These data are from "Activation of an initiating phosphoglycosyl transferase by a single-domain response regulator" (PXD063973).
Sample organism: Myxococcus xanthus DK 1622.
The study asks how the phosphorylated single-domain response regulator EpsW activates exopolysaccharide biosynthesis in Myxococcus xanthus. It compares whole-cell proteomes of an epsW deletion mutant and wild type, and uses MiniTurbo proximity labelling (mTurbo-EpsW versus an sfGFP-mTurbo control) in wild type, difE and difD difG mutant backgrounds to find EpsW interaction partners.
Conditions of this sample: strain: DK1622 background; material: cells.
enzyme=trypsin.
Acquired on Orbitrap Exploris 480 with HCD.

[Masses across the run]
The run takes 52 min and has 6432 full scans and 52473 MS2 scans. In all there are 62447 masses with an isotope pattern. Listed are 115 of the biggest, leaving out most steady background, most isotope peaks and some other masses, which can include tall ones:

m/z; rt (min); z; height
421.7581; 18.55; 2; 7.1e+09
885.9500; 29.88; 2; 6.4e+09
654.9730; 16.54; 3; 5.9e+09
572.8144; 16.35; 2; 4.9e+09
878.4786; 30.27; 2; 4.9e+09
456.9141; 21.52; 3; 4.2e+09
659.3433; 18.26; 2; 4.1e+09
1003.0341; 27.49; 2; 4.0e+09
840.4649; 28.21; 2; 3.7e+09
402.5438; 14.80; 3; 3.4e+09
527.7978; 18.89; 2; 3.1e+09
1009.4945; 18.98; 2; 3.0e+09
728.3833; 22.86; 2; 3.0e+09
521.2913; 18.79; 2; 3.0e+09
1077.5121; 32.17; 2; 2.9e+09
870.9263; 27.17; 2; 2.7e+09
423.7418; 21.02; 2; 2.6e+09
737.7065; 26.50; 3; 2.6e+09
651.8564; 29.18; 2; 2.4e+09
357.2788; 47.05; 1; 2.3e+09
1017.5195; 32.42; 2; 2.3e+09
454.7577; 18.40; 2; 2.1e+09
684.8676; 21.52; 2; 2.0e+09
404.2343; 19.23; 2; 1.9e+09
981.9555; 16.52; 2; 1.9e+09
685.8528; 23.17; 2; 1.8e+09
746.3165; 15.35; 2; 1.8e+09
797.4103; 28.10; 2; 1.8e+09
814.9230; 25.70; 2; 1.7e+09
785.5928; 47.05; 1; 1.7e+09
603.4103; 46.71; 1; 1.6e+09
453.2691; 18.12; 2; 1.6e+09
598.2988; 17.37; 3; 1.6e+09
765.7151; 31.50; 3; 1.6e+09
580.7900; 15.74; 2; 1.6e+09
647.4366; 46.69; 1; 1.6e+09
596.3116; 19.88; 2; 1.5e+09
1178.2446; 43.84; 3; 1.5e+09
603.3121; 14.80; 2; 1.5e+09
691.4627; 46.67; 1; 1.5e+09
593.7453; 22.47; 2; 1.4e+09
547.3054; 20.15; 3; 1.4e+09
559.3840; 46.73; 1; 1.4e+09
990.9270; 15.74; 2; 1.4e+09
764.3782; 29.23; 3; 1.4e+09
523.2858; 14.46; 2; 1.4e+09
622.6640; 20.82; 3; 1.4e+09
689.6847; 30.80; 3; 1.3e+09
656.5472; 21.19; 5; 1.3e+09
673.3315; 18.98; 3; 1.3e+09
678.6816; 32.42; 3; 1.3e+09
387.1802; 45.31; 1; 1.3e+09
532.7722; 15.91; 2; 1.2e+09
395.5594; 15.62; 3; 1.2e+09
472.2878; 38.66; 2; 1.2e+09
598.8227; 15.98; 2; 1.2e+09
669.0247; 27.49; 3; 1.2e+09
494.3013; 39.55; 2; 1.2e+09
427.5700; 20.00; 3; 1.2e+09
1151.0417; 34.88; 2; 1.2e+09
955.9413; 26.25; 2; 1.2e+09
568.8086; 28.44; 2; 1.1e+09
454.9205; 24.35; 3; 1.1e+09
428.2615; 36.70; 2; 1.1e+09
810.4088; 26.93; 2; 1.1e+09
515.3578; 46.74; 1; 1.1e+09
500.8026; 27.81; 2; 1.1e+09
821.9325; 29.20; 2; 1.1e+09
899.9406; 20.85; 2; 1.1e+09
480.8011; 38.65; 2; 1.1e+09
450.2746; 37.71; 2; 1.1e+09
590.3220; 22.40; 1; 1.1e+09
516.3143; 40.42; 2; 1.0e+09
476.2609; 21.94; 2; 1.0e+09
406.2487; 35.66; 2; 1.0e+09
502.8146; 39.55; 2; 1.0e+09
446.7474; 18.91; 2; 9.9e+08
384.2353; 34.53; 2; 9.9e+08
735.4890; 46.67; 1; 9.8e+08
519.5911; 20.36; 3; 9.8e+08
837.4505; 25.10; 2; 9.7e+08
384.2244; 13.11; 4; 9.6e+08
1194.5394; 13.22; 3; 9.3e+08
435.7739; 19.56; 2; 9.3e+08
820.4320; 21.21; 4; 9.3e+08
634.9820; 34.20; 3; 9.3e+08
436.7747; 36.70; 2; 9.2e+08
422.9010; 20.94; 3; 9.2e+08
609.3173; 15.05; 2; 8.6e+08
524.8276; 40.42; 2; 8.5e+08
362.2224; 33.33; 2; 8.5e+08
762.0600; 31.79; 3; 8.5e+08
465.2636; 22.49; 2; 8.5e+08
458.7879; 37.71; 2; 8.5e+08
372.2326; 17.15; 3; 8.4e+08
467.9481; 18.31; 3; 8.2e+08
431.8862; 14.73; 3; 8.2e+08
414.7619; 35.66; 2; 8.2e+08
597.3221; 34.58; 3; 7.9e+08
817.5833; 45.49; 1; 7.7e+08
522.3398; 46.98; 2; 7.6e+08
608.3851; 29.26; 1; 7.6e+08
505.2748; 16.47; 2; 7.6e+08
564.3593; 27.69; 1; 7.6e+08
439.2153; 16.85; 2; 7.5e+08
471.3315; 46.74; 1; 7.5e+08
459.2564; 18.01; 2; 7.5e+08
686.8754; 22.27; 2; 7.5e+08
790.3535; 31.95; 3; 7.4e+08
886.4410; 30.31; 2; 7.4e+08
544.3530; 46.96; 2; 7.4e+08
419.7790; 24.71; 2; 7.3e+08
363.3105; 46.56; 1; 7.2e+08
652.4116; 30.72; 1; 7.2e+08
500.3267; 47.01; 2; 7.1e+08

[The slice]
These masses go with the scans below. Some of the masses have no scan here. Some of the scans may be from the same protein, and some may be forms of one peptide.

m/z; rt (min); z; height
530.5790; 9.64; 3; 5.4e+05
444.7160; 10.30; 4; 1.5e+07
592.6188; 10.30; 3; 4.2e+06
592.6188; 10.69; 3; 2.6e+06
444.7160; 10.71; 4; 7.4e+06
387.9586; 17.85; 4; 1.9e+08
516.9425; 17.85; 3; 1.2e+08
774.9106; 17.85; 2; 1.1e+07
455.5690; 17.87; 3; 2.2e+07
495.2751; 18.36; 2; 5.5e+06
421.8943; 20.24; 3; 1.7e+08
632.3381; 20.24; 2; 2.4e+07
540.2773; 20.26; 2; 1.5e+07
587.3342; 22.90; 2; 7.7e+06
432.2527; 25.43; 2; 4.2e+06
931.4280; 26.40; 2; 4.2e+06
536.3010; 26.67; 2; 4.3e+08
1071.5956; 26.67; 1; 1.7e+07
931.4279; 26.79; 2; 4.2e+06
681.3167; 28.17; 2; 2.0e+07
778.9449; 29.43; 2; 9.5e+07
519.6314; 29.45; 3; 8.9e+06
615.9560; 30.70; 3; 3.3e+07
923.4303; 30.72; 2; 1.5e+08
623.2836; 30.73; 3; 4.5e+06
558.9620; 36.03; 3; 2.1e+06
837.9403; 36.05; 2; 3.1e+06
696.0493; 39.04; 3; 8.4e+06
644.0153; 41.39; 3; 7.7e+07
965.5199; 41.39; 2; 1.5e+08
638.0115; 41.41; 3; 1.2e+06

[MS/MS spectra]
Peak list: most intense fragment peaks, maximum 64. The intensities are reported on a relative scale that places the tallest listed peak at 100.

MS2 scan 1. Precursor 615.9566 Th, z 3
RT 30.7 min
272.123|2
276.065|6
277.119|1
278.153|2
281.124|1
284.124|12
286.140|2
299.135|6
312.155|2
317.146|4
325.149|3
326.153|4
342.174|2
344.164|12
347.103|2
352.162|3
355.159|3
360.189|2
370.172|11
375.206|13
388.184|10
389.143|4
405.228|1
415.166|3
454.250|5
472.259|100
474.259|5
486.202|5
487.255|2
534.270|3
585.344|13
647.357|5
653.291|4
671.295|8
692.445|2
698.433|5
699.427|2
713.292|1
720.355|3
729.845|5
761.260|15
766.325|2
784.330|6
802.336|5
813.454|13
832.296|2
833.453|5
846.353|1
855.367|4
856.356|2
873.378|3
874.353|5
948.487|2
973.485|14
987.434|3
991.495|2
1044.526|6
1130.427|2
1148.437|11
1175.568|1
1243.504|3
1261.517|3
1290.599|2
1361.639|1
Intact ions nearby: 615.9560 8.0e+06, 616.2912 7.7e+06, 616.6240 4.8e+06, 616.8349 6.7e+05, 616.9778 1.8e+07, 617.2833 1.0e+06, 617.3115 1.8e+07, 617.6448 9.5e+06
Peaks accounted for: 278.153 = y2 +MK; 375.206 = y3 +P; 472.259 = y4 +P; 585.344 = y5 +L; 698.433 = y6 +L; 813.454 = y7 +D; 973.485 = y8 +C[Carbamidomethyl]; 1044.526 = y9 +A; 1175.568 = y10 +M; 1290.599 = y11 +D; 1361.639 = y12 +A; 729.845 = y13++ +P; 317.146 = b4; 388.184 = b5 +A; 671.295 = b8 +PAD; 802.336 = b9 +M; 873.378 = b10 +A; 1148.437 = b12 +C[Carbamidomethyl]D; 1261.517 = b13 +L; 454.250 = y4-H2O; 299.135 = b4-H2O; 370.172 = b5-H2O; 653.291 = b8-H2O; 784.330 = b9-H2O; 855.367 = b10-H2O; 1130.427 = b12-H2O; 1243.504 = b13-H2O; 360.189 = a5; 276.065 = internal-C[Carbamidomethyl]D; 284.124 = internal-PAD; 326.153 = internal-PPM; 347.103 = internal-AC[Carbamidomethyl]D; 355.159 = internal-APAD; 415.166 = internal-PADM; 486.202 = internal-PADMA
Potential peptides:
1. ASGTAPADMAC[Carbamidomethyl]DLLPPMK [99%]
Source protein: histidine kinase (MXAN_0612, Q1DEP3)

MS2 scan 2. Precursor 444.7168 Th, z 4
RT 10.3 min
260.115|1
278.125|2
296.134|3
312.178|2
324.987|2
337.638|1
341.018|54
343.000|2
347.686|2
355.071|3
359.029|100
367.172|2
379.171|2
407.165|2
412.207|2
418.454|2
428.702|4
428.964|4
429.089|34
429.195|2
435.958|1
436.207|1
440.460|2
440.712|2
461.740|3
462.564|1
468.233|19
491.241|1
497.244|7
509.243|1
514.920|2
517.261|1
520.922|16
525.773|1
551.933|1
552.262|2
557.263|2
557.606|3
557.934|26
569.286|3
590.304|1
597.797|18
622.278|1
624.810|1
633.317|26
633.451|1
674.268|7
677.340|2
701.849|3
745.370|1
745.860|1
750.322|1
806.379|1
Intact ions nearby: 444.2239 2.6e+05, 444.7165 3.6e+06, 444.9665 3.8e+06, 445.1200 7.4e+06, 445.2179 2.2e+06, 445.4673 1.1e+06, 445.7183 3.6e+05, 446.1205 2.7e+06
Peaks accounted for: 347.686 = y5++; 412.207 = y6++ +E; 461.740 = y7++ +V; 525.773 = y8++ +Q; 569.286 = y9++ +S; 597.797 = y10++ +G; 633.317 = y11++ +A; 701.849 = y12++ +H; 468.233 = y12+++; 745.370 = y13++ +S; 497.244 = y13+++; 520.922 = y14+++ +A; 590.304 = y4-NH3; 677.340 = y5-NH3; 806.379 = y6-NH3; 517.261 = y8-NH3++; 624.810 = y11-NH3++; 440.460 = parent-NH3++++; 278.125 = internal-ASH-H2O; 296.134 = internal-ASH; 367.172 = internal-ASHA; 440.712 = parent-NH3++++ iso1
Potential peptides:
1. SQASHAGSQVESERFR [99%]
Source protein: histidine kinase (MXAN_0612, Q1DEP3)

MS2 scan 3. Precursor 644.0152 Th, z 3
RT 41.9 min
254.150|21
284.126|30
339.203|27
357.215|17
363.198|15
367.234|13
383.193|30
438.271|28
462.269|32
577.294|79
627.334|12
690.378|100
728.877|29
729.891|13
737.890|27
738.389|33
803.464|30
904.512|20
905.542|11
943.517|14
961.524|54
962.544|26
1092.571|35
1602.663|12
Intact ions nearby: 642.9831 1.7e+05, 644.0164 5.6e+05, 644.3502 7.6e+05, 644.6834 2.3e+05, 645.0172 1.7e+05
Peaks accounted for: 363.198 = y3 +TSR; 462.269 = y4 +V; 577.294 = y5 +D; 690.378 = y6 +L; 803.464 = y7 +L; 904.512 = y8 +T; 961.524 = y9 +G; 1092.571 = y10 +M; 737.890 = y14++; 357.215 = b4; 943.517 = y9-H2O; 728.877 = y14-H2O++; 339.203 = b4-H2O; 438.271 = b5-H2O; 254.150 = internal-VPG; 284.126 = internal-PGE; 383.193 = internal-VPGE; 738.389 = y14++ iso1
Potential peptides:
1. ALATVPGEVMGTLLDVTSR [99%]
Source protein: histidine kinase (MXAN_0612, Q1DEP3)

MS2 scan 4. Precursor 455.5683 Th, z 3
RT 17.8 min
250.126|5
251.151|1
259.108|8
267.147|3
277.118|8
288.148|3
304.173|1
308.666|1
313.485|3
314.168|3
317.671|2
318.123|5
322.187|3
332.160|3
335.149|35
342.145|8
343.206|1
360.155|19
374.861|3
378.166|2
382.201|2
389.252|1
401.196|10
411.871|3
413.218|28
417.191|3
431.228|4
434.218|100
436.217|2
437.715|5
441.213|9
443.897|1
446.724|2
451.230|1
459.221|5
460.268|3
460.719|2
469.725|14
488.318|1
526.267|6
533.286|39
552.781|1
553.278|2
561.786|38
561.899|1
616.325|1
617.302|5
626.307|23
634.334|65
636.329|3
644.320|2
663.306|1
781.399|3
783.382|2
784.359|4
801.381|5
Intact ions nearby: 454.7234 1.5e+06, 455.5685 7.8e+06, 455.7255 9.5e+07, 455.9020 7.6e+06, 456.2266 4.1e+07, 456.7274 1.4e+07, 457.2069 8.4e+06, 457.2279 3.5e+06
Peaks accounted for: 288.148 = y4++; 801.381 = y6 +PE; 401.196 = y6++; 469.725 = y7++ +H; 526.267 = y8++ +I; 561.786 = y9++ +A; 374.861 = y9+++; 626.307 = y10++ +E; 314.168 = b3 +LEA; 784.359 = y6-NH3; 460.719 = y7-H2O++; 552.781 = y9-H2O++; 553.278 = y9-NH3++; 617.302 = y10-H2O++; 322.187 = internal-AIH; 451.230 = internal-EAIH
Potential peptides:
1. LEAIHPEDRER [99%]
Source protein: histidine kinase (MXAN_0612, Q1DEP3)

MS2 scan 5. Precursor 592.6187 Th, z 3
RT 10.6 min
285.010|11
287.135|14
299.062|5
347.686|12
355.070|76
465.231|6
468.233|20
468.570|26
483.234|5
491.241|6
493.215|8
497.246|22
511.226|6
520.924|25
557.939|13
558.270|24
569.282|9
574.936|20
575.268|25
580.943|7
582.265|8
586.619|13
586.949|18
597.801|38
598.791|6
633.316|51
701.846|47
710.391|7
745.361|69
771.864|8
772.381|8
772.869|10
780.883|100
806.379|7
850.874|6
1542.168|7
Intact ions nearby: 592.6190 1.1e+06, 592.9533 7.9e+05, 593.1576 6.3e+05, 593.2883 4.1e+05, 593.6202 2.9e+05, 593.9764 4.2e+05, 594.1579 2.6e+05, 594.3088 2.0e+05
Same neutral mass as scan 2, at another charge and at about the same time. The peaks in common include scan 2's y5++, y9++, y10++, y11++, y12++, y13++, y13+++ and y14+++.
Peaks accounted for: 347.686 = y5++; 569.282 = y9++; 597.801 = y10++ +G; 633.316 = y11++ +A; 701.846 = y12++ +H; 745.361 = y13++ +S; 497.246 = y13+++; 780.883 = y14++ +A; 520.924 = y14+++; 287.135 = b3 +SQA; 511.226 = b5 +SH; 582.265 = b6 +A; 806.379 = y6-NH3; 493.215 = b5-H2O; 483.234 = a5; 586.619 = parent-H2O+++; 586.949 = parent-NH3+++
Potential peptides:
1. SQASHAGSQVESERFR [90%]
Source protein: histidine kinase (MXAN_0612, Q1DEP3)

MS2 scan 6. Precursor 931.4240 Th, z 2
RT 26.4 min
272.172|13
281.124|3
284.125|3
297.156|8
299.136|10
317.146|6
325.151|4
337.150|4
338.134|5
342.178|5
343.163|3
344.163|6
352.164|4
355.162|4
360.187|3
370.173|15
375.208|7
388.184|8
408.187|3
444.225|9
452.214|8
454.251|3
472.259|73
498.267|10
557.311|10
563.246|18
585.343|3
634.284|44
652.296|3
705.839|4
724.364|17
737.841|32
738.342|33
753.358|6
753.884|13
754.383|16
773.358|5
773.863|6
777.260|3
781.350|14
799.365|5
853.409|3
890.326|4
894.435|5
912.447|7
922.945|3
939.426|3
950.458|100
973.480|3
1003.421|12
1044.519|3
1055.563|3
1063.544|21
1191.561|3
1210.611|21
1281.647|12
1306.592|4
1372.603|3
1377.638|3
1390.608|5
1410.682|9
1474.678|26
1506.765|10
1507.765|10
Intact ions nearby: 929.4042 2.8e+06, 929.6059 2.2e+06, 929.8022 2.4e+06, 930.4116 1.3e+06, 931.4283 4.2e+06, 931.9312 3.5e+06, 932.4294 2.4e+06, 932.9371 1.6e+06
Relative to scan 1, this peptide measures about 15.99 Da heavier. Shared peaks include scan 1's b4, b5, y3, y4, y5, y8 and y9. Moved by the same mass, divided by the ion's charge: that scan's y10 to 1191.561, y11 to 1306.592, y12 to 1377.638, y13++ to 737.841.
Peaks accounted for: 375.208 = y3 +PMK; 472.259 = y4 +P; 585.343 = y5 +L; 973.480 = y8 +C[Carbamidomethyl]DL; 1044.519 = y9 +A; 1191.561 = y10 +M[Oxidation]; 1306.592 = y11 +D; 1377.638 = y12 +A; 1474.678 = y13 +P; 737.841 = y13++; 773.358 = y14++ +A; 317.146 = b4; 388.184 = b5 +A; 1390.608 = b14; 454.251 = y4-H2O; 1410.682 = y13-CH4SO; 705.839 = y13-CH4SO++; 299.136 = b4-H2O; 370.173 = b5-H2O; 1372.603 = b14-H2O; 360.187 = a5; 284.125 = internal-PAD; 355.162 = internal-APAD; 738.342 = y13++ iso1; 773.863 = y14++ iso1
Potential peptides:
1. ASGTAPADM[Oxidation]AC[Carbamidomethyl]DLLPPMK [99%]
Source protein: histidine kinase (MXAN_0612, Q1DEP3)
Another precursor seems to contribute: EPEPQAFIPEPEPEPR (2+), giving 272.172 = y2; 498.267 = y4; 652.296 = b6; 724.364 = y6; 799.365 = b7; 853.409 = y7; 912.447 = b8; 950.458 = y8; 1063.544 = y9; 1210.611 = y10; 1281.647 = y11; 1506.765 = y13

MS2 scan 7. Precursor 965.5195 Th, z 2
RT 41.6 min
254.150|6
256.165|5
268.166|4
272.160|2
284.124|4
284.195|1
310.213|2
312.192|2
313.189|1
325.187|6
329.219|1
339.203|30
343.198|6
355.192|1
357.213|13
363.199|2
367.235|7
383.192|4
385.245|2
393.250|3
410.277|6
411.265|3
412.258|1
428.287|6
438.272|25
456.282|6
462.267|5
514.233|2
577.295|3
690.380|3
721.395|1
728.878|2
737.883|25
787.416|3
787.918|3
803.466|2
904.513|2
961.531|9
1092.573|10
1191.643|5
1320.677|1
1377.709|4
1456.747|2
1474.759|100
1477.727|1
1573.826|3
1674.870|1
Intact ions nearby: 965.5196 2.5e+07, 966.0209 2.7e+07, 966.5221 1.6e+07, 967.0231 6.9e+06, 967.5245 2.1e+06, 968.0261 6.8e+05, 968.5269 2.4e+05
Same neutral mass as scan 3, at another charge and at about the same time. Recurring here: scan 3's y4, y5, y6, y7, y8, y9, y10 and y14++.
Peaks accounted for: 363.199 = y3 +TSR; 462.267 = y4 +V; 577.295 = y5 +D; 690.380 = y6 +L; 803.466 = y7 +L; 904.513 = y8 +T; 961.531 = y9 +G; 1092.573 = y10 +M; 1191.643 = y11 +V; 1320.677 = y12 +E; 1377.709 = y13 +G; 1474.759 = y14 +P; 737.883 = y14++; 1573.826 = y15 +V; 787.416 = y15++; 1674.870 = y16 +T; 256.165 = b3 +ALA; 357.213 = b4 +T; 456.282 = b5 +V; 1456.747 = y14-H2O; 728.878 = y14-H2O++; 339.203 = b4-H2O; 438.272 = b5-H2O; 721.395 = b8-H2O; 329.219 = a4; 428.287 = a5; 254.150 = internal-VPG; 272.160 = internal-ATV; 284.124 = internal-PGE; 383.192 = internal-VPGE; 385.245 = internal-LATV; 514.233 = internal-PGEVM; 787.918 = y15++ iso1
Potential peptides:
1. ALATVPGEVMGTLLDVTSR [99%]
Source protein: histidine kinase (MXAN_0612, Q1DEP3)

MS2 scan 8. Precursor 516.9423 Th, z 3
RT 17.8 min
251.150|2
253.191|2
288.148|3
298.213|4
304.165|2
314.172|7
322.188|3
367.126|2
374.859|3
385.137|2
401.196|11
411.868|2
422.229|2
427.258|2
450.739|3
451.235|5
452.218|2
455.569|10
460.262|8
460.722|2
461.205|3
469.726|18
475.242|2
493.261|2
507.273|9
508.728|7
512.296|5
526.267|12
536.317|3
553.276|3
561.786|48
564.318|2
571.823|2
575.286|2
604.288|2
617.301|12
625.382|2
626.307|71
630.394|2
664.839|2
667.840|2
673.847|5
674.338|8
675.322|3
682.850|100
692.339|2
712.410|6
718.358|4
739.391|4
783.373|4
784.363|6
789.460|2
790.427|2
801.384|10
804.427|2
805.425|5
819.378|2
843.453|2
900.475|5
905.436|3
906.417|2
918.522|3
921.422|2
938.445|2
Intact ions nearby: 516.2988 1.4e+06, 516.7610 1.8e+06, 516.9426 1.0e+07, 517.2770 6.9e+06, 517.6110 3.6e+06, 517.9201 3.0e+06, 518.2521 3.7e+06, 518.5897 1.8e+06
Compared with scan 4, this peptide measures about 184.12 Da heavier. The two peak together, so the shorter may have broken off the longer in the ion source. Recurring here: that scan's y4++, y6, y6++, y7++, y8++, y9++ and y10++.
Peaks accounted for: 304.165 = y2 +ER; 460.262 = y3 +R; 575.286 = y4 +D; 288.148 = y4++; 801.384 = y6 +PE; 401.196 = y6++; 938.445 = y7 +H; 469.726 = y7++; 526.267 = y8++ +I; 561.786 = y9++ +A; 626.307 = y10++ +E; 682.850 = y11++ +L; 455.569 = y11+++; 739.391 = y12++ +L; 493.261 = y12+++; 298.213 = b3 +ALL; 427.258 = b4 +E; 783.373 = y6-H2O; 784.363 = y6-NH3; 921.422 = y7-NH3; 460.722 = y7-H2O++; 553.276 = y9-NH3++; 617.301 = y10-H2O++; 673.847 = y11-H2O++; 674.338 = y11-NH3++; 251.150 = internal-IH; 314.172 = internal-LEA; 322.188 = internal-AIH
Potential peptides:
1. ALLEAIHPEDRER [99%]
Source protein: histidine kinase (MXAN_0612, Q1DEP3)

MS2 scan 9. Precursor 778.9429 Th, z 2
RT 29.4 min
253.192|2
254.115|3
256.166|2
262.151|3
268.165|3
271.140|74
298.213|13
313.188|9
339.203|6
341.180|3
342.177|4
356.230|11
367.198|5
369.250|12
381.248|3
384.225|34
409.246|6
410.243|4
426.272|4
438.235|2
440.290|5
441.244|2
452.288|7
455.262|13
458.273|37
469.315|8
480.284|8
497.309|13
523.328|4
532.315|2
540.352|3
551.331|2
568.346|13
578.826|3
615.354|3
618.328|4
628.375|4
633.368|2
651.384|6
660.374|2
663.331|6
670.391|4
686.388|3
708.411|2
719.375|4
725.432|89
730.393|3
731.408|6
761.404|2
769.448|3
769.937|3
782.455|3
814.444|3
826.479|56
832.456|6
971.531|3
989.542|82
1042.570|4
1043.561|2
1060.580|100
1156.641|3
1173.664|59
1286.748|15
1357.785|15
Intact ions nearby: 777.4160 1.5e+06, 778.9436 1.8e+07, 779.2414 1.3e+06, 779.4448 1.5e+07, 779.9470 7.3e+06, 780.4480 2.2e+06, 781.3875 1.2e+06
Peaks accounted for: 262.151 = y2 +SR; 458.273 = y4 +PV; 628.375 = y6 +GI; 725.432 = y7 +P; 826.479 = y8 +T; 989.542 = y9 +Y; 1060.580 = y10 +A; 1173.664 = y11 +L; 1286.748 = y12 +L; 1357.785 = y13 +A; 271.140 = b3 +AQA; 384.225 = b4 +L; 497.309 = b5 +L; 568.346 = b6 +A; 731.408 = b7 +Y; 832.456 = b8 +T; 441.244 = y4-NH3; 708.411 = y7-NH3; 971.531 = y9-H2O; 1042.570 = y10-H2O; 1043.561 = y10-NH3; 1156.641 = y11-NH3; 578.826 = y11-NH3++; 670.391 = y13-H2O++; 254.115 = b3-NH3; 367.198 = b4-NH3; 480.284 = b5-NH3; 814.444 = b8-H2O; 356.230 = a4; 469.315 = a5; 540.352 = a6; 769.937 = parent-H2O++; 268.165 = internal-PGI; 298.213 = internal-ALL; 313.188 = internal-QAL; 369.250 = internal-ALLA; 426.272 = internal-QALL
Potential peptides:
1. AQALLAYTPGIPVSR [99%]
Source protein: histidine kinase (MXAN_0612, Q1DEP3)

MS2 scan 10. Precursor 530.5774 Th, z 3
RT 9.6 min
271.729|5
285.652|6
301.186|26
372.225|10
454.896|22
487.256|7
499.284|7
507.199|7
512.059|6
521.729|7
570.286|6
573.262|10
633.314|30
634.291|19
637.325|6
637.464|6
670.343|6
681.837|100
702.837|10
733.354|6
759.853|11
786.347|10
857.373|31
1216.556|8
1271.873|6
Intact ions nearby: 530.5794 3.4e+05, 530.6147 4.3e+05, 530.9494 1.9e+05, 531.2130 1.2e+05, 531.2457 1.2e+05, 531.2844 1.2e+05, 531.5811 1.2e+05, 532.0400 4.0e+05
Peaks accounted for: 301.186 = y3 +PGK; 372.225 = y4 +A; 487.256 = y5 +D; 634.291 = y6 +M[Oxidation]; 733.354 = y7 +V; 759.853 = y14++; 786.347 = b7; 857.373 = b8 +A
Potential peptides:
1. ADEQRDAAVM[Oxidation]DAPGK [99%]
Source protein: histidine kinase (MXAN_0612, Q1DEP3)

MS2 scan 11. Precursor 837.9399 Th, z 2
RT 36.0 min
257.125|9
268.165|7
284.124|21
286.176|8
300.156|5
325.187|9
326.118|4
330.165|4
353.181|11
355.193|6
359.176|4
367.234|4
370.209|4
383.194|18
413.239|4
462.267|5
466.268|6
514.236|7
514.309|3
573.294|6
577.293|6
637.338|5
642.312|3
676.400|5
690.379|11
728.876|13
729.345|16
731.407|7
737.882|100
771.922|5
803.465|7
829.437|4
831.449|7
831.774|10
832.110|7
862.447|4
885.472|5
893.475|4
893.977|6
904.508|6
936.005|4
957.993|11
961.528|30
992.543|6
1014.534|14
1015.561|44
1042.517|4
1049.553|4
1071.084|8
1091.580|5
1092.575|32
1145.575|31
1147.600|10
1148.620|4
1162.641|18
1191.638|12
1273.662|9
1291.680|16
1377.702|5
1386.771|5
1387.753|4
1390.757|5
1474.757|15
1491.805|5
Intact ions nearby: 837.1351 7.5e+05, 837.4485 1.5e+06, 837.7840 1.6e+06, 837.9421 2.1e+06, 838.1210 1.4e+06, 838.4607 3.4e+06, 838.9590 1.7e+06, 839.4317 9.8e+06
Relative to scan 3, the neutral mass is about 255.16 Da lighter. The peaks in common include that scan's y4, y5, y6, y7, y8, y9, y10 and y14++.
Peaks accounted for: 462.267 = y4; 577.293 = y5 +D; 690.379 = y6 +L; 803.465 = y7 +L; 904.508 = y8 +T; 961.528 = y9 +G; 1092.575 = y10 +M; 1191.638 = y11 +V; 1377.702 = y13 +GE; 1474.757 = y14 +P; 737.882 = y14++; 355.193 = b4; 728.876 = y14-H2O++; 284.124 = internal-PGE; 383.194 = internal-VPGE; 514.236 = internal-PGEVM
Potential peptides:
1. TVPGEVMGTLLDVTSR [99%]
Source protein: histidine kinase (MXAN_0612, Q1DEP3)

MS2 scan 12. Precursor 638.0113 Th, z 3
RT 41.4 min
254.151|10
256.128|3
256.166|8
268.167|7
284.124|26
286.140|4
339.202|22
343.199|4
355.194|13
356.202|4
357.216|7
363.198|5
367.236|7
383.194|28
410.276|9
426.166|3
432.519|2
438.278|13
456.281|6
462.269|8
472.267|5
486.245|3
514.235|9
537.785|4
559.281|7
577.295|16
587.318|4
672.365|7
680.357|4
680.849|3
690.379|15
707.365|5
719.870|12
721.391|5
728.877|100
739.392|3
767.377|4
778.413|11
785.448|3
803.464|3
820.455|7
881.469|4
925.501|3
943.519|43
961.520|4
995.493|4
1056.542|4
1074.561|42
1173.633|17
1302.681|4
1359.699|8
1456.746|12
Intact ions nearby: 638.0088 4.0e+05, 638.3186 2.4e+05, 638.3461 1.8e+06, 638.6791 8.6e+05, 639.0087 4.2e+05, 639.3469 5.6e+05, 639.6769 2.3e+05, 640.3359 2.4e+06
Relative to scan 3, the neutral mass is about 18.01 Da lighter. Shared peaks include that scan's b4, y3, y4, y5, y6 and y7. Moved by the same mass, divided by the ion's charge: that scan's y9 to 943.519, y10 to 1074.561, y14++ to 728.877.
Peaks accounted for: 363.198 = y3 +TSR; 462.269 = y4 +V; 577.295 = y5 +D; 690.379 = y6 +L; 803.464 = y7 +L; 943.519 = y9 +GT[Dehydrated]; 472.267 = y9++; 1074.561 = y10 +M; 537.785 = y10++; 1173.633 = y11 +V; 587.318 = y11++; 1302.681 = y12 +E; 1359.699 = y13 +G; 680.357 = y13++; 1456.746 = y14 +P; 728.877 = y14++; 778.413 = y15++ +V; 256.166 = b3 +ALA; 357.216 = b4 +T; 456.281 = b5 +V; 739.392 = b8 +PGE; 559.281 = y5-H2O; 672.365 = y6-H2O; 785.448 = y7-H2O; 925.501 = y9-H2O; 1056.542 = y10-H2O; 719.870 = y14-H2O++; 339.202 = b4-H2O; 438.278 = b5-H2O; 721.391 = b8-H2O; 820.455 = b9-H2O; 254.151 = internal-VPG; 284.124 = internal-PGE; 286.140 = internal-GEV; 367.236 = internal-GT[Dehydrated]LL; 383.194 = internal-VPGE; 514.235 = internal-PGEVM
Potential peptides:
1. ALATVPGEVMGT[Dehydrated]LLDVTSR [85%]
Source protein: histidine kinase (MXAN_0612, Q1DEP3)

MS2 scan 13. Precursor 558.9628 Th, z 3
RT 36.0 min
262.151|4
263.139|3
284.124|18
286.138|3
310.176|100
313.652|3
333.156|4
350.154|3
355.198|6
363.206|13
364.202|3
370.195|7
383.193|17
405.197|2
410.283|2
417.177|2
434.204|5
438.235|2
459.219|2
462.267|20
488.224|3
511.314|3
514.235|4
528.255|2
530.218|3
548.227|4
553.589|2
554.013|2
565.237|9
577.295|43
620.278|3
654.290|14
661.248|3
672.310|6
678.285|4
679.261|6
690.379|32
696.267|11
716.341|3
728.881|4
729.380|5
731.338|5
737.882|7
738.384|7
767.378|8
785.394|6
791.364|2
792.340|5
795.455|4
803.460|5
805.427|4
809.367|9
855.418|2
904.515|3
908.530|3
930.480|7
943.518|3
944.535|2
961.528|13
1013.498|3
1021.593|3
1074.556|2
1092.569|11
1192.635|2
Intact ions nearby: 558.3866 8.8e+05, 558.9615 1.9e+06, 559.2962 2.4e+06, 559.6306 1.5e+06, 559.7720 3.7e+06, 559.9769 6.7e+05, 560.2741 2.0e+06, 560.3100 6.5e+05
The same neutral mass as scan 11, at another charge and at about the same time. Shared peaks include scan 11's y4, y5, y6, y7, y8, y9, y10 and y14++.
Peaks accounted for: 262.151 = y2 +SR; 462.267 = y4 +VT; 577.295 = y5 +D; 690.379 = y6 +L; 803.460 = y7 +L; 904.515 = y8 +T; 961.528 = y9 +G; 1092.569 = y10 +M; 737.882 = y14++; 355.198 = b4; 943.518 = y9-H2O; 1074.556 = y10-H2O; 728.881 = y14-H2O++; 284.124 = internal-PGE; 286.138 = internal-GEV; 383.193 = internal-VPGE; 417.177 = internal-GEVM; 514.235 = internal-PGEVM; 729.380 = y14-H2O++ iso1; 738.384 = y14++ iso1
Potential peptides:
1. TVPGEVMGTLLDVTSR [99%]
Source protein: histidine kinase (MXAN_0612, Q1DEP3)

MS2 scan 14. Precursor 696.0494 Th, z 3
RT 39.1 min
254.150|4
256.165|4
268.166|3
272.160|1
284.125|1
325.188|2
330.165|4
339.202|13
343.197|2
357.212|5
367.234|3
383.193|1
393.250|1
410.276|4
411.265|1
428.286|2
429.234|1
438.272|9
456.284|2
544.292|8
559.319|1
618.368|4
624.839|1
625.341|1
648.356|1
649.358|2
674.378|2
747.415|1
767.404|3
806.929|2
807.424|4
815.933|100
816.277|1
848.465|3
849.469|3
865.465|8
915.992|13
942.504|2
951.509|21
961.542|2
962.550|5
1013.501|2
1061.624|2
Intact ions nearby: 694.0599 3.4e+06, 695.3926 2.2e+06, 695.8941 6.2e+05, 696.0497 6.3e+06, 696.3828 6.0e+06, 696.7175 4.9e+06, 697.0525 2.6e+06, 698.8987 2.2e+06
Compared with scan 7, the neutral mass is about 156.10 Da heavier. The peaks in common include that scan's b3, b4 and b5. Shifted by that mass, divided by the ion's charge: scan 7's y4 to 618.368 (y5 here), y14++ to 815.933 (y15++ here), y15++ to 865.465 (y16++ here).
Peaks accounted for: 618.368 = y5; 559.319 = y10++; 624.839 = y11++ +M; 674.378 = y12++ +V; 767.404 = y14++ +GE; 815.933 = y15++ +P; 865.465 = y16++ +V; 915.992 = y17++ +T; 951.509 = y18++ +A; 256.165 = b3 +ALA; 357.212 = b4 +T; 456.284 = b5 +V; 806.929 = y15-H2O++; 807.424 = y15-NH3++; 942.504 = y18-H2O++; 339.202 = b4-H2O; 438.272 = b5-H2O; 428.286 = a5; 254.150 = internal-VPG; 272.160 = internal-ATV; 284.125 = internal-PGE; 383.193 = internal-VPGE; 429.234 = internal-LDVT; 625.341 = y11++ iso1
Potential peptides:
1. ALATVPGEVMGTLLDVTSRR [90%]
Source protein: histidine kinase (MXAN_0612, Q1DEP3)

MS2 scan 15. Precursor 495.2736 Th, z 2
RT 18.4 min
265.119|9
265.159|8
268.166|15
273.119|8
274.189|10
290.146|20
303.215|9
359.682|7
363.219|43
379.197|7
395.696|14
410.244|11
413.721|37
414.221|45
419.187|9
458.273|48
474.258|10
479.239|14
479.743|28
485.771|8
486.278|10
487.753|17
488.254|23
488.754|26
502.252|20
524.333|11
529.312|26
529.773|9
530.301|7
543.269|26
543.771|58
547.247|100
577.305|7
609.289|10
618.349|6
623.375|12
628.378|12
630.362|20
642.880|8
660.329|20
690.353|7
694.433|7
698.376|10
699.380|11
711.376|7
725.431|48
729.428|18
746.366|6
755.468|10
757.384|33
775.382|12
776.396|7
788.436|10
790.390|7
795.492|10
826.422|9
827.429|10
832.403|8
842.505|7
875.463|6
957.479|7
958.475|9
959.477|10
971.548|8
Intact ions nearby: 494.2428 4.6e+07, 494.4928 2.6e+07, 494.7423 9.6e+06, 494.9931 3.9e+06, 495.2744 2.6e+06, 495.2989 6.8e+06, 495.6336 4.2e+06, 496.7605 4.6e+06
Compared with scan 9, the neutral mass is about 567.34 Da lighter. Recurring here: scan 9's y4, y6 and y7. Moved by the same mass: scan 9's b8 to 265.119 (b2 here).
Peaks accounted for: 458.273 = y4; 628.378 = y6 +GI; 725.431 = y7 +P; 363.219 = y7++; 265.119 = b2 +YT
Potential peptides:
1. YTPGIPVSR [98%]
Source protein: histidine kinase (MXAN_0612, Q1DEP3)

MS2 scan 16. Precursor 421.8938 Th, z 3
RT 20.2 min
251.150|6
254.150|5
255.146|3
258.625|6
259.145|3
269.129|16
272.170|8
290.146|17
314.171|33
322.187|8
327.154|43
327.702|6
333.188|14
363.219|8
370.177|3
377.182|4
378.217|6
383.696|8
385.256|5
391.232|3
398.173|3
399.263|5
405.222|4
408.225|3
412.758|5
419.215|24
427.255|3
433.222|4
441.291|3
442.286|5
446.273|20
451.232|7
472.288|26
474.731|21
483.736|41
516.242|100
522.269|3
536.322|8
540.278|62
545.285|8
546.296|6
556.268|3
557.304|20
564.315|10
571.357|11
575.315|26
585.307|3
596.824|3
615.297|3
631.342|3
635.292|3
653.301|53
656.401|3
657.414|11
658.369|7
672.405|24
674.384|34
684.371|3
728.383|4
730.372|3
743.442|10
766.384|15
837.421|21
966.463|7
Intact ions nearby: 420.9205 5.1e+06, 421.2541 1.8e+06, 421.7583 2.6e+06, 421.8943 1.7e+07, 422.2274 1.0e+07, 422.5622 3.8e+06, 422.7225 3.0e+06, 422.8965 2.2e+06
Compared with scan 8, the neutral mass is about 285.15 Da lighter. The peaks in common include scan 8's b4. Shifted by that mass, divided by the ion's charge: scan 8's y4 to 290.146 (y2 here), y6 to 516.242 (y4 here), y6++ to 258.625 (y4++ here), y7 to 653.301 (y5 here), y7++ to 327.154 (y5++ here).
Peaks accounted for: 290.146 = y2 +DR; 516.242 = y4 +PE; 258.625 = y4++; 653.301 = y5 +H; 327.154 = y5++; 766.384 = y6 +I; 383.696 = y6++; 837.421 = y7 +A; 419.215 = y7++; 966.463 = y8 +E; 483.736 = y8++; 540.278 = y9++ +L; 596.824 = y10++ +L; 427.255 = b4; 545.285 = b10++; 635.292 = y5-H2O; 474.731 = y8-H2O++; 399.263 = a4; 251.150 = internal-IH; 314.171 = internal-LEA; 322.187 = internal-AIH; 451.232 = internal-EAIH
Potential peptides:
1. ALLEAIHPEDR [99%]
Source protein: histidine kinase (MXAN_0612, Q1DEP3)

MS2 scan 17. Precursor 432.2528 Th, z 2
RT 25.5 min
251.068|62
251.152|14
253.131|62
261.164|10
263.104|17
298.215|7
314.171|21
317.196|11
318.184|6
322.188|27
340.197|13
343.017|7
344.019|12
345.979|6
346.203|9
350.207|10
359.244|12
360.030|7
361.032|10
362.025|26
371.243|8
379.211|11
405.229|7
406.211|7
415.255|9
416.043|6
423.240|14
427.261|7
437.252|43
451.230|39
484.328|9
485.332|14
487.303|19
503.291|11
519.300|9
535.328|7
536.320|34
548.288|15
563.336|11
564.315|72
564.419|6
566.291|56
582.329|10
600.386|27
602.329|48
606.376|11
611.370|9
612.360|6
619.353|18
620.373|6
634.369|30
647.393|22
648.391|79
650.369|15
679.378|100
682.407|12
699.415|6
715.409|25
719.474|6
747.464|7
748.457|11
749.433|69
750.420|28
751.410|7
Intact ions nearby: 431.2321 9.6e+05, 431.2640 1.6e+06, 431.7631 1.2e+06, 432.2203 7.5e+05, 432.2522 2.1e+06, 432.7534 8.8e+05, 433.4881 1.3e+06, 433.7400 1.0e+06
Compared with scan 16, this peptide measures about 400.17 Da lighter. Shared peaks include that scan's b4. Moved by the same mass, divided by the ion's charge: scan 16's y5 to 253.131 (y2 here), y7 to 437.252 (y4 here), y8 to 566.291 (y5 here), y9++ to 340.197 (y6++ here).
Peaks accounted for: 253.131 = y2 +HP; 437.252 = y4 +AI; 566.291 = y5 +E; 679.378 = y6 +L; 340.197 = y6++; 298.215 = b3 +ALL; 427.261 = b4 +E; 611.370 = b6 +AI; 548.288 = y5-H2O; 423.240 = parent-H2O++; 314.171 = internal-LEA; 322.188 = internal-AIH; 451.230 = internal-EAIH
Potential peptides:
1. ALLEAIHP [90%]
Source protein: histidine kinase (MXAN_0612, Q1DEP3)

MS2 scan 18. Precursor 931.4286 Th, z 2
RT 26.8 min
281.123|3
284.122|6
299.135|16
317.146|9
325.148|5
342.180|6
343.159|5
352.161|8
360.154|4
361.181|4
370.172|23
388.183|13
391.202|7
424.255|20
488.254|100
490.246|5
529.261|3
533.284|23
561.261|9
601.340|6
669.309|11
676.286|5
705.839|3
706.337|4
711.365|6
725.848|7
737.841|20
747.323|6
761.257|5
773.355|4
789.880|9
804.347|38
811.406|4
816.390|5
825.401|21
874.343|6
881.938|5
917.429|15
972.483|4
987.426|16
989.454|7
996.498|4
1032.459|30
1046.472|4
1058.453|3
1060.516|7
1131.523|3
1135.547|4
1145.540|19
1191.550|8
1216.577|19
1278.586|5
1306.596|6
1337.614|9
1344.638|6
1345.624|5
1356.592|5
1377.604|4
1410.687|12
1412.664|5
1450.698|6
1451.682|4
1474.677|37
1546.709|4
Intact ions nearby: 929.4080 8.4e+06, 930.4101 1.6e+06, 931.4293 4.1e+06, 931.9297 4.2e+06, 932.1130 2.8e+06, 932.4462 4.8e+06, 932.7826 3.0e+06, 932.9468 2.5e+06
Same precursor as scan 6 and at about the same time. A modification may sit on another residue here, which would move the fragments between the two sites. Recurring here: that scan's b4, b5, y10, y11, y13, y13++ and y14++.
Peaks accounted for: 391.202 = y3 +PM[Oxidation]K; 488.254 = y4 +P; 601.340 = y5 +L; 1060.516 = y9; 1191.550 = y10 +M; 1306.596 = y11 +D; 1377.604 = y12 +A; 1474.677 = y13 +P; 737.841 = y13++; 773.355 = y14++ +A; 317.146 = b4; 388.183 = b5 +A; 424.255 = y4-CH4SO; 705.839 = y13-CH4SO++; 299.135 = b4-H2O; 370.172 = b5-H2O; 1356.592 = b14-H2O; 284.122 = internal-PAD; 706.337 = y13-CH4SO++ iso1
Potential peptides:
1. ASGTAPADMAC[Carbamidomethyl]DLLPPM[Oxidation]K [99%]
Source protein: histidine kinase (MXAN_0612, Q1DEP3)

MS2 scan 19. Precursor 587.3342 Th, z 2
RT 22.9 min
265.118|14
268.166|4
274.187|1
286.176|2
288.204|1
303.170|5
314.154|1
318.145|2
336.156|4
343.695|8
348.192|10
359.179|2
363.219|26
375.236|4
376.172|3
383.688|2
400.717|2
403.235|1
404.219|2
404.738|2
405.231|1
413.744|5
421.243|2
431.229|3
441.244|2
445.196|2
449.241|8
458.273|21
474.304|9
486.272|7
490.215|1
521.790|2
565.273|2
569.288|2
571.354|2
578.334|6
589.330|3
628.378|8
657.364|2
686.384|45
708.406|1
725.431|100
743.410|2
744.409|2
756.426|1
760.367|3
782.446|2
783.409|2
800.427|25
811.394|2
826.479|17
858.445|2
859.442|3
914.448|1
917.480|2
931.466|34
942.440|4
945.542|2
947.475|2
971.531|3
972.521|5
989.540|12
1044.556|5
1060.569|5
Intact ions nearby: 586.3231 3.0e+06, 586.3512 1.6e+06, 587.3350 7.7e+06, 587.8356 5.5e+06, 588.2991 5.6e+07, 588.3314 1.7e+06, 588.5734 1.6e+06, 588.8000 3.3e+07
Relative to scan 15, this peptide measures about 184.12 Da heavier. The peaks in common include that scan's y4, y6, y7 and y7++. Shifted by that mass: that scan's b2 to 449.241 (b4 here).
Peaks accounted for: 458.273 = y4; 571.354 = y5 +I; 628.378 = y6 +G; 725.431 = y7 +P; 363.219 = y7++; 826.479 = y8 +T; 413.744 = y8++; 989.540 = y9 +Y; 348.192 = b3 +LAY; 449.241 = b4 +T; 441.244 = y4-NH3; 708.406 = y7-NH3; 404.738 = y8-H2O++; 405.231 = y8-NH3++; 971.531 = y9-H2O; 972.521 = y9-NH3; 486.272 = y9-H2O++; 521.790 = y10-H2O++; 431.229 = b4-H2O; 421.243 = a4; 578.334 = parent-H2O++; 265.118 = internal-YT; 268.166 = internal-PGI; 318.145 = internal-AYT-H2O; 336.156 = internal-AYT
Potential peptides:
1. LAYTPGIPVSR [99%]
Source protein: histidine kinase (MXAN_0612, Q1DEP3)

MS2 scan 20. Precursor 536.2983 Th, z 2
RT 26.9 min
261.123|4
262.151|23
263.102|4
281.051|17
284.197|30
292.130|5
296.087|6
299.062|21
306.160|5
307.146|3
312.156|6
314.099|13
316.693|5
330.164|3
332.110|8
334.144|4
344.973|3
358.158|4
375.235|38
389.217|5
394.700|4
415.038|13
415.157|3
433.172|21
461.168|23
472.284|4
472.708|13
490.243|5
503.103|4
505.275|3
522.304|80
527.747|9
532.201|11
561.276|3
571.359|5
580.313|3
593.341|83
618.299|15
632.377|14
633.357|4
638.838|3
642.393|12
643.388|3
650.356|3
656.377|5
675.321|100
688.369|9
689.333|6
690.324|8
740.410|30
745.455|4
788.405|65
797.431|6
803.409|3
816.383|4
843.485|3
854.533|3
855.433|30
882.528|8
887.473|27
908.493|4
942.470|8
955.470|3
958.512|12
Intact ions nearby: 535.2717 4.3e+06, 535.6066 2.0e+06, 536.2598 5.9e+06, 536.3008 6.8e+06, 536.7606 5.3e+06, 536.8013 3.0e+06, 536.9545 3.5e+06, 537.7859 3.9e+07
Peaks accounted for: 490.243 = y3 +WER; 561.276 = y4 +A; 618.299 = y5 +G; 675.321 = y6 +G; 788.405 = y7 +L; 887.473 = y8 +V; 958.512 = y9 +A; 284.197 = b3 +LAV
Potential peptides:
1. LAVLGGAWER [99%]
Source protein: histidine kinase (MXAN_0612, Q1DEP3)
Another precursor seems to contribute: ESDFAFLSR (2+), giving 262.151 = y2; 332.110 = b3; 375.235 = y3; 522.304 = y4; 593.341 = y5; 740.410 = y6; 855.433 = y7; 942.470 = y8

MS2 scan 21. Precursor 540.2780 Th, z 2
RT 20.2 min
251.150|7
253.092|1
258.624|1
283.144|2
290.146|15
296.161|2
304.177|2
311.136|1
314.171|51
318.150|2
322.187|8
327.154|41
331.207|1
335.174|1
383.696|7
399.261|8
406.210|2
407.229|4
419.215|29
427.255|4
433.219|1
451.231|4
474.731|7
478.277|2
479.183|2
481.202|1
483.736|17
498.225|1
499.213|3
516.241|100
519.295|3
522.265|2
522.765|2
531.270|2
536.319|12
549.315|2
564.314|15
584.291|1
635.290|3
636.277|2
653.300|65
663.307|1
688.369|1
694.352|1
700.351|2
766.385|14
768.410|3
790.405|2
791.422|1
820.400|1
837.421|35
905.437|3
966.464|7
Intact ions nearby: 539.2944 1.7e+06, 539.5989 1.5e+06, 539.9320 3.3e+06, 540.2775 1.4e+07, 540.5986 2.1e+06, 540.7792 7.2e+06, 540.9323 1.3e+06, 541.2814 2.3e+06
Compared with scan 16, this peptide measures about 184.12 Da lighter. The two peak together, so the shorter may have broken off the longer in the ion source. The peaks in common include scan 16's y5, y5++, y6, y6++, y7, y7++, y8 and y8++.
Peaks accounted for: 290.146 = y2 +DR; 516.241 = y4 +PE; 258.624 = y4++; 653.300 = y5 +H; 327.154 = y5++; 766.385 = y6 +I; 383.696 = y6++; 837.421 = y7 +A; 419.215 = y7++; 966.464 = y8 +E; 483.736 = y8++; 314.171 = b3 +LEA; 427.255 = b4 +I; 564.314 = b5 +H; 790.405 = b7 +PE; 905.437 = b8 +D; 499.213 = y4-NH3; 635.290 = y5-H2O; 636.277 = y5-NH3; 318.150 = y5-H2O++; 820.400 = y7-NH3; 474.731 = y8-H2O++; 296.161 = b3-H2O; 399.261 = a4; 536.319 = a5; 531.270 = parent-H2O++; 251.150 = internal-IH; 322.187 = internal-AIH; 451.231 = internal-EAIH
Potential peptides:
1. LEAIHPEDR [99%]
Source protein: histidine kinase (MXAN_0612, Q1DEP3)

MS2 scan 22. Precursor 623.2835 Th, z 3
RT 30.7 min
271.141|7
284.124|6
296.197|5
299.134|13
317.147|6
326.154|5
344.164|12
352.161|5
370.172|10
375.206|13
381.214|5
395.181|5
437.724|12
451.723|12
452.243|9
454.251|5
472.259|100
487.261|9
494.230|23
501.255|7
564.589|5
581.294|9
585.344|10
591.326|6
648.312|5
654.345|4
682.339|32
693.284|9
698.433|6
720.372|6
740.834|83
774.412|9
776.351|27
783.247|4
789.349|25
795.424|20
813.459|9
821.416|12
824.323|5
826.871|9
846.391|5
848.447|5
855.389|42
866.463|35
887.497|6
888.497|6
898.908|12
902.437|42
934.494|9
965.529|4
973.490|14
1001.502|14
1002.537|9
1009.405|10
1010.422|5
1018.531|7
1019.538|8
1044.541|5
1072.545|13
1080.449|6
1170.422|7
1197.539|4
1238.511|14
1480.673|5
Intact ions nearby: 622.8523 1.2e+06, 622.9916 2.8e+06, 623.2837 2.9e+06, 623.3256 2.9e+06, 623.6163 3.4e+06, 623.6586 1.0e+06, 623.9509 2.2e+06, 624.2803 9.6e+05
Compared with scan 1, the neutral mass is about 21.98 Da heavier. Recurring here: that scan's b4, y3, y4, y5, y6, y7, y8 and y9. Moved by the same mass, divided by the ion's charge: scan 1's b8 to 693.284, b9 to 824.323, b12 to 1170.422, y13++ to 740.834.
Peaks accounted for: 375.206 = y3 +PMK; 472.259 = y4 +P; 585.344 = y5 +L; 698.433 = y6 +L; 813.459 = y7 +D; 973.490 = y8 +C[Carbamidomethyl]; 1044.541 = y9 +A; 1480.673 = y13; 740.834 = y13++; 776.351 = y14++ +A; 826.871 = y15++ +T; 855.389 = y16++ +G; 898.908 = y17++ +S; 317.147 = b4; 693.284 = b8; 824.323 = b9 +M; 1170.422 = b12 +AC[Carbamidomethyl]D; 454.251 = y4-H2O; 846.391 = y16-H2O++; 299.134 = b4-H2O; 370.172 = b5-H2O; 326.154 = internal-PPM
Potential peptides:
1. ASGTAPADMAC[Carbamidomethyl]DLLPPMK, carrying a sodium ion in place of a proton (+21.982 Da) at an undetermined site [90%]
Source protein: histidine kinase (MXAN_0612, Q1DEP3)

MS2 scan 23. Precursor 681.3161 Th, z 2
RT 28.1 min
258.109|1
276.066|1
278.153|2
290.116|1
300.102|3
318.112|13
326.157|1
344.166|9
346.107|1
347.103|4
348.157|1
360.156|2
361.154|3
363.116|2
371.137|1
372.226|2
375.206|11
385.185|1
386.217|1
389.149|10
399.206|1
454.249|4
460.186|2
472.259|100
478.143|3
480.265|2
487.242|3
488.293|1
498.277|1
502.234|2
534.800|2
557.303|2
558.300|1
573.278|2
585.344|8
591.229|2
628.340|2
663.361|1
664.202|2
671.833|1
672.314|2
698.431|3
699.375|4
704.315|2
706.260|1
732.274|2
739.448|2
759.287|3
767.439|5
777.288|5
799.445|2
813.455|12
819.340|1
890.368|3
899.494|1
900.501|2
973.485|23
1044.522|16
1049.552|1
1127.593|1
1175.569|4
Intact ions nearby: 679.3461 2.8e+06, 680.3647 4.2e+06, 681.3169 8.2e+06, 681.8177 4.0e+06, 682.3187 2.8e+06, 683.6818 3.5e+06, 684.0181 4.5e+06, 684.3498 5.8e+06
Against scan 1, the neutral mass is about 484.23 Da lighter. The peaks in common include that scan's y3, y4, y5, y6, y7, y8, y9 and y10. Moved by the same mass: scan 1's b9 to 318.112 (b3 here), b10 to 389.149 (b4 here), b12 to 664.202 (b6 here), b13 to 777.288 (b7 here).
Peaks accounted for: 278.153 = y2 +MK; 375.206 = y3 +P; 472.259 = y4 +P; 585.344 = y5 +L; 698.431 = y6 +L; 813.455 = y7 +D; 973.485 = y8 +C[Carbamidomethyl]; 487.242 = y8++; 1044.522 = y9 +A; 1175.569 = y10 +M; 318.112 = b3 +ADM; 389.149 = b4 +A; 664.202 = b6 +C[Carbamidomethyl]D; 777.288 = b7 +L; 890.368 = b8 +L; 454.249 = y4-H2O; 300.102 = b3-H2O; 371.137 = b4-H2O; 759.287 = b7-H2O; 290.116 = a3; 361.154 = a4; 672.314 = parent-H2O++; 276.066 = internal-C[Carbamidomethyl]D; 347.103 = internal-AC[Carbamidomethyl]D; 363.116 = internal-MAC[Carbamidomethyl]; 460.186 = internal-AC[Carbamidomethyl]DL; 478.143 = internal-DMAC[Carbamidomethyl]; 502.234 = internal-C[Carbamidomethyl]DLL
Potential peptides:
1. ADMAC[Carbamidomethyl]DLLPPMK [99%]
Source protein: histidine kinase (MXAN_0612, Q1DEP3)

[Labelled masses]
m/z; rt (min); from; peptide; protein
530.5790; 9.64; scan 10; ADEQRDAAVM[Oxidation]DAPGK; histidine kinase (Q1DEP3)
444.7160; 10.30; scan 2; SQASHAGSQVESERFR; histidine kinase (Q1DEP3)
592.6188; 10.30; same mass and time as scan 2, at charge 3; SQASHAGSQVESERFR; histidine kinase (Q1DEP3)
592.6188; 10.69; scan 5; SQASHAGSQVESERFR; histidine kinase (Q1DEP3)
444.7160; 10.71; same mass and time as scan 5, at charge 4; SQASHAGSQVESERFR; histidine kinase (Q1DEP3)
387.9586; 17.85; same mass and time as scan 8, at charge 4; ALLEAIHPEDRER; histidine kinase (Q1DEP3)
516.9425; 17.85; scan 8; ALLEAIHPEDRER; histidine kinase (Q1DEP3)
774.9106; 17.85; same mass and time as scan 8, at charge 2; ALLEAIHPEDRER; histidine kinase (Q1DEP3)
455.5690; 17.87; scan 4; LEAIHPEDRER; histidine kinase (Q1DEP3)
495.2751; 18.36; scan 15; YTPGIPVSR; histidine kinase (Q1DEP3)
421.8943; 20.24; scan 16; ALLEAIHPEDR; histidine kinase (Q1DEP3)
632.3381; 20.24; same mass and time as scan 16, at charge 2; ALLEAIHPEDR; histidine kinase (Q1DEP3)
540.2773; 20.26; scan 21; LEAIHPEDR; histidine kinase (Q1DEP3)
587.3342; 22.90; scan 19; LAYTPGIPVSR; histidine kinase (Q1DEP3)
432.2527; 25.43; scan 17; ALLEAIHP; histidine kinase (Q1DEP3)
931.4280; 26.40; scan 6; ASGTAPADM[Oxidation]AC[Carbamidomethyl]DLLPPMK; histidine kinase (Q1DEP3)
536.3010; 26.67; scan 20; LAVLGGAWER; histidine kinase (Q1DEP3)
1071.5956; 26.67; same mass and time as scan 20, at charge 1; LAVLGGAWER; histidine kinase (Q1DEP3)
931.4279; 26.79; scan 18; ASGTAPADMAC[Carbamidomethyl]DLLPPM[Oxidation]K; histidine kinase (Q1DEP3)
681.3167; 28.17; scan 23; ADMAC[Carbamidomethyl]DLLPPMK; histidine kinase (Q1DEP3)
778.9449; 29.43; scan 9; AQALLAYTPGIPVSR; histidine kinase (Q1DEP3)
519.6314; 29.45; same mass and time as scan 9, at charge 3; AQALLAYTPGIPVSR; histidine kinase (Q1DEP3)
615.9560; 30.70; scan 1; ASGTAPADMAC[Carbamidomethyl]DLLPPMK; histidine kinase (Q1DEP3)
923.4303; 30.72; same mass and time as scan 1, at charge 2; ASGTAPADMAC[Carbamidomethyl]DLLPPMK; histidine kinase (Q1DEP3)
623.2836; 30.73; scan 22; ASGTAPADMAC[Carbamidomethyl]DLLPPMK and a sodium ion in place of a proton (+21.982 Da), position not fixed by the fragments; histidine kinase (Q1DEP3)
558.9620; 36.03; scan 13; TVPGEVMGTLLDVTSR; histidine kinase (Q1DEP3)
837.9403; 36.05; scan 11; TVPGEVMGTLLDVTSR; histidine kinase (Q1DEP3)
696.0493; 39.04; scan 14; ALATVPGEVMGTLLDVTSRR; histidine kinase (Q1DEP3)
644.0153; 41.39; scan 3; ALATVPGEVMGTLLDVTSR; histidine kinase (Q1DEP3)
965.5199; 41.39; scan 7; ALATVPGEVMGTLLDVTSR; histidine kinase (Q1DEP3)
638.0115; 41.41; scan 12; ALATVPGEVMGT[Dehydrated]LLDVTSR; histidine kinase (Q1DEP3)

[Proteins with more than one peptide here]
- Scans 1, 2, 3, 4, 5, 6, 7, 8, 9, 10, 11, 12, 13, 14, 15, 16, 17, 18, 19, 20, 21, 22 and 23: 16 peptides of histidine kinase (MXAN_0612, Q1DEP3). These scans cover residues 2-50, 69-78, 91-118 and 140-159 of its 723 residues.